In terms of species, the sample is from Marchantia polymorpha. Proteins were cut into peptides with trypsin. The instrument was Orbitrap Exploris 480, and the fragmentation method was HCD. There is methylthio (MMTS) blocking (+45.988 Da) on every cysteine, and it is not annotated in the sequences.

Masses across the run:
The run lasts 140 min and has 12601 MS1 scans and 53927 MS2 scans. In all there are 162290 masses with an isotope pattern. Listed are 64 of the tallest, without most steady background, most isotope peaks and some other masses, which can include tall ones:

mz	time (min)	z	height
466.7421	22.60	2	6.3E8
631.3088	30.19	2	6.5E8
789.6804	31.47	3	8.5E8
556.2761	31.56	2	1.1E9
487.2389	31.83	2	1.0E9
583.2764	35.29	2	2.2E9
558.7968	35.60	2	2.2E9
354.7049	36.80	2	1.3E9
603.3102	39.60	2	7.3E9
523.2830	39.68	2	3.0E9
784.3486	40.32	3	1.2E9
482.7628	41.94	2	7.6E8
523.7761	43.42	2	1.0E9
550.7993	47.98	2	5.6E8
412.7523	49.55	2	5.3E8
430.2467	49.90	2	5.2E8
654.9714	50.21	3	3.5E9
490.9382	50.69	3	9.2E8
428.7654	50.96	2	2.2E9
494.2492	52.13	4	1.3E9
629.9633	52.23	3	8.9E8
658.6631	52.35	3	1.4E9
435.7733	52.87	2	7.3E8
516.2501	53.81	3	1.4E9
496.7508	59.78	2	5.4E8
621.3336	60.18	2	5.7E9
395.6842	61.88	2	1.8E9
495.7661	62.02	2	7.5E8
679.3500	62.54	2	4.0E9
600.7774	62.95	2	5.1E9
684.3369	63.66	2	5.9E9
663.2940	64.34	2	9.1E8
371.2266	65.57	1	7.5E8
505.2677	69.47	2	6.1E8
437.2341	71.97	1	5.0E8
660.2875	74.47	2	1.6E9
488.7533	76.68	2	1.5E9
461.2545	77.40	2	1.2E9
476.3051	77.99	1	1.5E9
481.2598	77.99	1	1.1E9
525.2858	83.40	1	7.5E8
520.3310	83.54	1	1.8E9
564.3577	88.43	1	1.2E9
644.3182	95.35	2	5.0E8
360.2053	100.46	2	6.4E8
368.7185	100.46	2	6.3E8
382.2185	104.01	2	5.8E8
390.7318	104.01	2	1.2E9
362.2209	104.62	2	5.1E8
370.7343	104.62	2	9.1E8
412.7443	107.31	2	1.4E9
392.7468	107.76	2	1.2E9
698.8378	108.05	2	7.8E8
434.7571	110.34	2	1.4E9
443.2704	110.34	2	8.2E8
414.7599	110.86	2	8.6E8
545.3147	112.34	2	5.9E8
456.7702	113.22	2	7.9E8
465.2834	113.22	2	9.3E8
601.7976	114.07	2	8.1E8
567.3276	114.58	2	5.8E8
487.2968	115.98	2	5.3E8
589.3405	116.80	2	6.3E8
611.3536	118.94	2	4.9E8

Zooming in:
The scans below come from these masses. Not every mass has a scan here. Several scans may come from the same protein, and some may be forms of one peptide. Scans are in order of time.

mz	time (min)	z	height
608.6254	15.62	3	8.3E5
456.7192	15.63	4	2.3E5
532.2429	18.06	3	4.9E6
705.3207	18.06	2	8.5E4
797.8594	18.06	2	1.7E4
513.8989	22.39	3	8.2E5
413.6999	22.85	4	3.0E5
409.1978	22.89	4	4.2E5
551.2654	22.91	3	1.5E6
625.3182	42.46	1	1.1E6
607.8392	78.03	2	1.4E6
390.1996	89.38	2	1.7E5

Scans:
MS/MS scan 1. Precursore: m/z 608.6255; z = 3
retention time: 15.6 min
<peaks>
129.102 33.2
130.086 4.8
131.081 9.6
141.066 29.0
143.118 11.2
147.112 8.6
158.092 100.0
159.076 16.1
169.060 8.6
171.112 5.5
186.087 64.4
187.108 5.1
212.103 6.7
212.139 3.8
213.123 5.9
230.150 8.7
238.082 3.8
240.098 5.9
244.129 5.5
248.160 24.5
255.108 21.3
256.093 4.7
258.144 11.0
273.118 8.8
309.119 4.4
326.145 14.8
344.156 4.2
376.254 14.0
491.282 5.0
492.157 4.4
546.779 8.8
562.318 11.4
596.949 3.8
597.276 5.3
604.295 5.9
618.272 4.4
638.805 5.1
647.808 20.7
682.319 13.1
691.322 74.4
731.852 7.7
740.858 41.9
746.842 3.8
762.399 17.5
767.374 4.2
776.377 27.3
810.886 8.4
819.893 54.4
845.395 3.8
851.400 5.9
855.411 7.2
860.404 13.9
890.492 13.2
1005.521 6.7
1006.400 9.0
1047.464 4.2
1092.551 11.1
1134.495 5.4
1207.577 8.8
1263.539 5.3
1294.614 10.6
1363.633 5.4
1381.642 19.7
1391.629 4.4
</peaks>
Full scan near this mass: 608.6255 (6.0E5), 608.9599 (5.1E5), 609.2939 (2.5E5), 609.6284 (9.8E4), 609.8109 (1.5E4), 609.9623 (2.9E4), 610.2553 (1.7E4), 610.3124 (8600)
Proposed peptide: NASAVSSDSDKAEADKTK 99%
Peak annotations:
- 158.092: a2
- 691.322: y13^2+
- 186.087: b2
- 819.893: y16^2+
- 740.858: y14^2+
- 129.102: y1-18
- 141.066: int(AS-18)
- 776.377: y15^2+
- 248.160: y2
- 255.108: b3-18
- 647.808: y12^2+
- 1381.642: y13
- 762.399: y7
- 159.076: int(AS)
- 326.145: b4-18
- 376.254: y3
- 890.492: y8
- 682.319: y13-18^2+
- 562.318: y5
- 143.118: int(AV-28)
- 1092.551: y10
- 258.144: int(SAV)
- 1294.614: y12
- 131.081: int(AS-28)
- 1207.577: y11
- 273.118: b3
- 546.779: y10^2+
- 230.150: y2-18
- 147.112: y1
- 169.060: b2-17
- 810.886: y16-18^2+
- 731.852: y14-18^2+
- 855.411: y17^2+
- 1005.521: y9
- 604.295: y11^2+
- 171.112: int(AV)
- 244.129: int(DK)
- 1363.633: y13-18
- 187.108: int(VS)
- 638.805: y12-18^2+
- 491.282: y4
- 130.086: y1-17
- 256.093: b3-17
- 767.374: y15-18^2+
- 344.156: b4

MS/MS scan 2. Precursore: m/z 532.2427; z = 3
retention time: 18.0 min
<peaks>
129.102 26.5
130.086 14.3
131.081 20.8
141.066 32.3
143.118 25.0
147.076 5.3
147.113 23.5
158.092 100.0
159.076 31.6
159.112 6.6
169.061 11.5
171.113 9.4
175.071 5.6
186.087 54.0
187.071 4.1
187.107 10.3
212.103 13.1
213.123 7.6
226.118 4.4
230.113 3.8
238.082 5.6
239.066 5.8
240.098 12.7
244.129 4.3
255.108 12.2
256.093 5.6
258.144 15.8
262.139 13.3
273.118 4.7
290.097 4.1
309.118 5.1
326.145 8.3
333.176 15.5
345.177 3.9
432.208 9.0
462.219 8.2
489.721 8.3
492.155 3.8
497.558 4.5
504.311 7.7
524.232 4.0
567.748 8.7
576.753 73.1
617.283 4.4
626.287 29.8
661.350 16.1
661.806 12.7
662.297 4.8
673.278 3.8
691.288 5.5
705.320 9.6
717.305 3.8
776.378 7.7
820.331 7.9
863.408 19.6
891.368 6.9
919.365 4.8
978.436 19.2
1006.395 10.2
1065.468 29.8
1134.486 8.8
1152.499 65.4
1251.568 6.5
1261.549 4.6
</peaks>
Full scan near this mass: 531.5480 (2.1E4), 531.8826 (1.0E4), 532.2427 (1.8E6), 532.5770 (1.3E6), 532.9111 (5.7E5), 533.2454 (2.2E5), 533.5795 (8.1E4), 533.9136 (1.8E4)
Relative to scan 1, the neutral mass is about 229.15 Da lighter. Recurring here: that scan's b2, b3 and y1. Moved by the same mass: scan 1's y4 to 262.139 (y2 here), y5 to 333.176 (y3 here), y8 to 661.350 (y6 here), y9 to 776.378 (y7 here), y10 to 863.408 (y8 here).
Proposed peptide: NASAVSSDSDKAEADK 99%
Peak annotations:
- 158.092: a2
- 576.753: y11^2+
- 1152.499: y11
- 186.087: b2
- 141.066: int(AS-18)
- 159.076: int(AS)
- 626.287: y12^2+
- 1065.468: y10
- 129.102: y1-18
- 143.118: int(AV-28)
- 147.113: y1
- 131.081: int(AS-28)
- 863.408: y8
- 978.436: y9
- 661.350: y6
- 258.144: int(SAV)
- 333.176: y3
- 130.086: y1-17
- 262.139: y2
- 212.103: int(ASA-18)
- 661.806: y13^2+
- 255.108: b3-18
- 169.061: b2-17
- 187.107: int(VS)
- 705.320: y14^2+
- 171.113: int(AV)
- 432.208: y8^2+
- 1134.486: y11-18
- 567.748: y11-18^2+
- 326.145: b4-18
- 489.721: y9^2+
- 462.219: y4
- 776.378: y7
- 159.112: int(VS-28)
- 1251.568: y12
- 256.093: b3-17
- 175.071: int(SS)
- 147.076: int(SS-28)
- 273.118: b3
- 617.283: b7
- 244.129: y2-18
- 187.071: int(AD)
- 290.097: int(SSD)
- 524.232: y10-18^2+
- 345.177: int(SAVS)
- 230.113: int(ASA)

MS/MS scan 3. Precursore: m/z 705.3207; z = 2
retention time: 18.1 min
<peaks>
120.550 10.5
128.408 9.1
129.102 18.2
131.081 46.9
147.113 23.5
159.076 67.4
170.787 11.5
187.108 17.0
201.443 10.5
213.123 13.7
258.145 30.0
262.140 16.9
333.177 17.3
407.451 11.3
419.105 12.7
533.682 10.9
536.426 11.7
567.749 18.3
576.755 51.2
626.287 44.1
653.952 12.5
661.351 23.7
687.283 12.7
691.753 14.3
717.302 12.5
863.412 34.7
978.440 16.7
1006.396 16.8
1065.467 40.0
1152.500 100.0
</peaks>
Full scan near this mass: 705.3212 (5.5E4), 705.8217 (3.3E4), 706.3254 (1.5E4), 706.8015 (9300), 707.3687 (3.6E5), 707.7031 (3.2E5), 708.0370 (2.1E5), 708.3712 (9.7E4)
Compared with scan 2, the neutral mass is about 185.08 Da lighter. The two peak together, so the shorter may have broken off the longer in the ion source. The peaks in common include that scan's y3, y6, y8, y9, y10, y11, y11^2+ and y12^2+.
Proposed peptide: SAVSSDSDKAEADK 99%
Peak annotations:
- 1152.500: y11
- 159.076: b2
- 576.755: y11^2+
- 131.081: a2
- 626.287: y12^2+
- 1065.467: y10
- 863.412: y8
- 258.145: b3
- 661.351: y6
- 147.113: y1
- 567.749: y11-18^2+
- 129.102: y1-18
- 333.177: y3
- 187.108: int(VS)
- 262.140: y2
- 978.440: y9

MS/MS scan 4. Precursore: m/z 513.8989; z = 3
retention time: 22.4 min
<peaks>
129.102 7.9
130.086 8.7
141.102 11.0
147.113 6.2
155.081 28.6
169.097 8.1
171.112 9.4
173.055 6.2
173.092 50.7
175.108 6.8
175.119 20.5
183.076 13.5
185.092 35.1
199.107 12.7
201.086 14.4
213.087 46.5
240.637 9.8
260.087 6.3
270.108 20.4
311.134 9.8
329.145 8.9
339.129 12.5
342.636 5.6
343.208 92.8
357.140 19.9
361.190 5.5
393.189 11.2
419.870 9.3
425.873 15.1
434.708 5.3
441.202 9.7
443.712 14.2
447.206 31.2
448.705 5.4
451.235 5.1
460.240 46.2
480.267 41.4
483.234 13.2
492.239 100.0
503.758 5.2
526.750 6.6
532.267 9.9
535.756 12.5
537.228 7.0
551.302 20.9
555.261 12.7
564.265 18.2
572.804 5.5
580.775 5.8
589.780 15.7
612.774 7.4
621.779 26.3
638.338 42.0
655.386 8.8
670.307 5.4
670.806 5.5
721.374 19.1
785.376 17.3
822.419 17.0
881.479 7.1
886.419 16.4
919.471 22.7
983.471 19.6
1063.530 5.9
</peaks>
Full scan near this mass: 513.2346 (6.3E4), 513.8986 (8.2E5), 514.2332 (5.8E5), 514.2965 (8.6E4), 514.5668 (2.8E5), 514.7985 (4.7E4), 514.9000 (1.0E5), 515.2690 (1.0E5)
Proposed peptide: EAPDGSPTM(+15.99)SAHPAR 99%
Peak annotations:
- 492.239: y9^2+
- 343.208: y3
- 173.092: a2
- 213.087: int(PD)
- 460.240: y9-64^2+
- 638.338: y6
- 480.267: y4
- 185.092: int(SP)
- 447.206: y13^3+
- 621.779: y12^2+
- 919.471: y9-64
- 551.302: y5
- 175.119: y1
- 270.108: int(PDG)
- 357.140: int(PDGS)
- 983.471: y9
- 721.374: y7-64
- 564.265: y11^2+
- 785.376: y7
- 822.419: y8-64
- 886.419: y8
- 589.780: y12-64^2+
- 201.086: b2
- 443.712: y8^2+
- 183.076: b2-18
- 483.234: y9-18^2+
- 199.107: int(PT)
- 555.261: y11-18^2+
- 535.756: y10^2+
- 393.189: y7^2+
- 141.102: int(AP-28)
- 532.267: y11-64^2+
- 240.637: y4^2+
- 171.112: int(PT-28)
- 169.097: int(AP)
- 612.774: y12-18^2+
- 526.750: y10-18^2+
- 260.087: int(DGS)
- 173.055: int(DG)
- 1063.530: y11-64
- 361.190: y7-64^2+
- 670.806: y13^2+ 13C
- 670.307: y13^2+
- 434.708: y8-18^2+
- 503.758: y10-64^2+

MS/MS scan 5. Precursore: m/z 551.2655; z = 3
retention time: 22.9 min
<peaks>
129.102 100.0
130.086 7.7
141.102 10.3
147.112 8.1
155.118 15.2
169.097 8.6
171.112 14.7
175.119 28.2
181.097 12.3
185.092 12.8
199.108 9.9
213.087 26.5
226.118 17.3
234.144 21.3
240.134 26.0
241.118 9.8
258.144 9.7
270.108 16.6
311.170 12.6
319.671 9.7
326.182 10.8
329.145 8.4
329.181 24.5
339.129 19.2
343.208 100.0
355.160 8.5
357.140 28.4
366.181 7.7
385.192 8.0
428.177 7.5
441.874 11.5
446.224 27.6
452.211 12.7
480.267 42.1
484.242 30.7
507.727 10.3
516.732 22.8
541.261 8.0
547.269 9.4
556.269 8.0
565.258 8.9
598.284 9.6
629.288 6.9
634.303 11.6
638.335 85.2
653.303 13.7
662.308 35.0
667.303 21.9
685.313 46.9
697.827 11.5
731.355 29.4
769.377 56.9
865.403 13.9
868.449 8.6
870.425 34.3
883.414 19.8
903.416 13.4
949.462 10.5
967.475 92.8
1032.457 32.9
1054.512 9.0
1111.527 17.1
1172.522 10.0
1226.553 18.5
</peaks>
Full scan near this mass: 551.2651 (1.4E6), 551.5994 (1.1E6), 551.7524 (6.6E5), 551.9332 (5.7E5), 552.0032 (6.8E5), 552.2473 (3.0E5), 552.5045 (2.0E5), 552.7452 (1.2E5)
Relative to scan 4, this peptide measures about 112.10 Da heavier. Recurring here: that scan's y1, y3, y4 and y6.
Proposed peptide: KEAPDGSPTMSAHPAR 99%
Peak annotations:
- 343.208: y3
- 967.475: y9
- 638.335: y6
- 769.377: y7
- 685.313: b7
- 480.267: y4
- 662.308: y13^2+
- 870.425: y8
- 484.242: y9^2+
- 357.140: int(PDGS)
- 175.119: y1
- 213.087: int(PD)
- 240.134: b2-18
- 329.181: b3
- 667.303: b7-18
- 883.414: b9
- 1226.553: y12
- 1111.527: y11
- 270.108: int(PDG)
- 171.112: int(PT-28)
- 865.403: b9-18
- 653.303: y13-18^2+
- 185.092: int(SP)
- 311.170: b3-18
- 181.097: int(PT-18)
- 441.874: y13^3+
- 697.827: y14^2+
- 326.182: y3-17
- 949.462: y9-18
- 507.727: b10^2+
- 141.102: int(AP-28)
- 1172.522: b12
- 199.108: int(PT)
- 241.118: b2-17
- 258.144: b2
- 319.671: y6^2+
- 598.284: b6
- 1054.512: y10
- 169.097: int(AP)
- 541.261: b5
- 556.269: y11^2+
- 385.192: y7^2+
Looks chimeric with: KRTDEDSAEPQESPSTPDSK [z=4] - y1 147.112, y2 234.144, y4 446.224, y5 547.269, y6 634.303, y7 731.355, b8 903.416, b9 1032.457

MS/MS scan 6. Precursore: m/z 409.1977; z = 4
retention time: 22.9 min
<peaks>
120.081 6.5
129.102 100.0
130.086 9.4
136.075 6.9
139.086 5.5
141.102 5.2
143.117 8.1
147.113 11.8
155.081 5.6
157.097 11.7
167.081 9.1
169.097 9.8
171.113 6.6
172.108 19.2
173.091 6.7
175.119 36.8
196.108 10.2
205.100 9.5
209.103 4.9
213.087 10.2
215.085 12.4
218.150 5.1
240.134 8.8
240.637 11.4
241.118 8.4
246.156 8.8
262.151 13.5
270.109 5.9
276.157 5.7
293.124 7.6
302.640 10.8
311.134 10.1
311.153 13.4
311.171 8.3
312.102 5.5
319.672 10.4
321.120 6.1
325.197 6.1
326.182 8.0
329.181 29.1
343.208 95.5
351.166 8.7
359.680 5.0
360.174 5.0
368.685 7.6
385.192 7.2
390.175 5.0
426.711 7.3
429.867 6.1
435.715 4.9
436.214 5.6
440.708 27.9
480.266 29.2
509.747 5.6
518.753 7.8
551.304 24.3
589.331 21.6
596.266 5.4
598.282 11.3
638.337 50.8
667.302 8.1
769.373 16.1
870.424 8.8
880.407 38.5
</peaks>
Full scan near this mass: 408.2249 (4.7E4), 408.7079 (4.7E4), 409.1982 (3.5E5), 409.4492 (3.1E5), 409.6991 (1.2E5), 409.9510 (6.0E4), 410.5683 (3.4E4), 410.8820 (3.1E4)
Relative to scan 5, this peptide measures about 18.01 Da lighter. Shared peaks include that scan's y1, y3, y4, y6, y6^2+, y7, y7^2+ and y8. Shifted by that mass: scan 5's b7 to 667.302.
Proposed peptide: KEAPDGS(-18.01)PTMSAHPAR 75%; else KEAPDGSPT(-18.01)MSAHPAR 10%
Peak annotations, assuming the first:
- 343.208: y3
- 638.337: y6
- 175.119: y1
- 480.266: y4
- 329.181: b3
- 551.304: y5
- 172.108: y3^2+
- 769.373: y7
- 240.637: y4^2+
- 598.282: b6
- 319.672: y6^2+
- 213.087: int(PD)
- 169.097: int(AP)
- 167.081: int(S(-18.01)P)
- 870.424: y8
- 246.156: y2
- 240.134: b2-18
- 241.118: b2-17
- 311.171: b3-18
- 667.302: b7
- 326.182: y3-17
- 518.753: y10^2+
- 426.711: y8-18^2+
- 385.192: y7^2+
- 325.197: y3-18
- 270.109: int(PDG)
- 276.157: y5^2+
- 509.747: y10-18^2+
- 139.086: int(S(-18.01)P-28)
- 596.266: y12-17^2+
- 141.102: int(AP-28)
- 435.715: y8^2+
- 209.103: int(AH)

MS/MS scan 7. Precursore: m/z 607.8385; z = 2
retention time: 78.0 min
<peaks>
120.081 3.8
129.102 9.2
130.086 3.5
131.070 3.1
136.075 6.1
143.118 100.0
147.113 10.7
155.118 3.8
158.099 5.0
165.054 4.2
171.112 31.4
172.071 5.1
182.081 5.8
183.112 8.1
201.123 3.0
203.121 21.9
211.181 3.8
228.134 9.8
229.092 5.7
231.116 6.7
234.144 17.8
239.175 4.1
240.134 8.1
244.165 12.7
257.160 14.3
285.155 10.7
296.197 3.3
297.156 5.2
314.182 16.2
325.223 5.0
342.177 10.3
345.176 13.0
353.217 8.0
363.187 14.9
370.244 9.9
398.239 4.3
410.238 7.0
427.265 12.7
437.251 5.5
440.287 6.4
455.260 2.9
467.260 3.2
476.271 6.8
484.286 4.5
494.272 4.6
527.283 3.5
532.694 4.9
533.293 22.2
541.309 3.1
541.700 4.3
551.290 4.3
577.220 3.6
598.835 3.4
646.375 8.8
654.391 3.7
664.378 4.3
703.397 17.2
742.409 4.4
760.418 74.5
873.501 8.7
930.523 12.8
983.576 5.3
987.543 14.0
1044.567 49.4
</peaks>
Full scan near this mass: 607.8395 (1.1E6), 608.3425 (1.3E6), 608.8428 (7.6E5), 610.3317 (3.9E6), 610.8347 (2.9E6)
Proposed peptide: GLGGGLGGLGIESK 99%
Peak annotations:
- 143.118: a2
- 760.418: y8
- 1044.567: y12
- 171.112: b2
- 533.293: y5
- 234.144: y2
- 703.397: y7
- 314.182: a5
- 363.187: y3
- 257.160: a4
- 987.543: y11
- 345.176: y3-18
- 930.523: y10
- 427.265: a6
- 147.113: y1
- 285.155: b4
- 342.177: b5
- 228.134: b3
- 129.102: y1-18
- 646.375: y6
- 873.501: y9
- 476.271: y4
- 437.251: y9^2+
- 172.071: int(GGG)
- 494.272: y11^2+
- 742.409: y8-18
- 551.290: b8-18
- 664.378: b9-18
- 130.086: y1-17
- 598.835: parent-18^2+
- 455.260: b6

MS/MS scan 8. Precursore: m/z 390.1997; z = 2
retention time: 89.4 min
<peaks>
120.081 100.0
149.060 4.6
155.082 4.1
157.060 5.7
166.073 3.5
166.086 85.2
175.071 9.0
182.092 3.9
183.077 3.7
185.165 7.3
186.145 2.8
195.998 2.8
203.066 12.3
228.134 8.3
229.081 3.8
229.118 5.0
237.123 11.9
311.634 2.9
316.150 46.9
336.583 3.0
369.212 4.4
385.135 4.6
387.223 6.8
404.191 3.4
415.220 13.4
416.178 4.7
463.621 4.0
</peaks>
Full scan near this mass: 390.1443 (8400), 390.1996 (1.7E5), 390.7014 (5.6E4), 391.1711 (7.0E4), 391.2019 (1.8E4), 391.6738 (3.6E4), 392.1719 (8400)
Proposed peptide: SDLVQAF 95%
Peak annotations:
- 120.081: imm(F)
- 166.086: y1
- 316.150: b3
- 415.220: b4
- 203.066: b2
- 237.123: y2
- 175.071: a2
- 228.134: int(VQ)
- 387.223: a4
- 229.118: int(DL)

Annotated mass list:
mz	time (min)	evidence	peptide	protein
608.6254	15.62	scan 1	NASAVSSDSDKAEADKTK	Clu domain-containing protein (A0AAF6BQ08)
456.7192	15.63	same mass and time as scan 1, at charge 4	NASAVSSDSDKAEADKTK	Clu domain-containing protein (A0AAF6BQ08)
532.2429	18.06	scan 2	NASAVSSDSDKAEADK	Clu domain-containing protein (A0AAF6BQ08)
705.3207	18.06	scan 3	SAVSSDSDKAEADK	Clu domain-containing protein (A0AAF6BQ08)
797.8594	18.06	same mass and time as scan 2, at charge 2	NASAVSSDSDKAEADK	Clu domain-containing protein (A0AAF6BQ08)
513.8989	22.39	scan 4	EAPDGSPTM(+15.99)SAHPAR	Nucleolar protein 10 (A0A2R6WKJ1)
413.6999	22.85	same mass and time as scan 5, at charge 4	KEAPDGSPTMSAHPAR	Nucleolar protein 10 (A0A2R6WKJ1)
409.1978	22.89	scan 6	KEAPDGS(-18.01)PTMSAHPAR (site uncertain)	Nucleolar protein 10 (A0A2R6WKJ1)
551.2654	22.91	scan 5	KEAPDGSPTMSAHPAR	Nucleolar protein 10 (A0A2R6WKJ1)
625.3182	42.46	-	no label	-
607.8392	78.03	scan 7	GLGGGLGGLGIESK	Clu domain-containing protein (A0AAF6BQ08)
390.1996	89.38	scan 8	SDLVQAF	Clu domain-containing protein (A0AAF6BQ08)

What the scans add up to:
- Scans 1, 2, 3, 7 and 8: 5 peptides of Clu domain-containing protein (Mp_6g08800, A0AAF6BQ08). These scans cover residues 942-959, 1330-1336 and 1477-1490 of its 1500 residues.
- Scans 4, 5 and 6: 2 peptides of Nucleolar protein 10 (MARPO_0081s0079, A0A2R6WKJ1). These scans cover residues 19-34 of its 64 residues.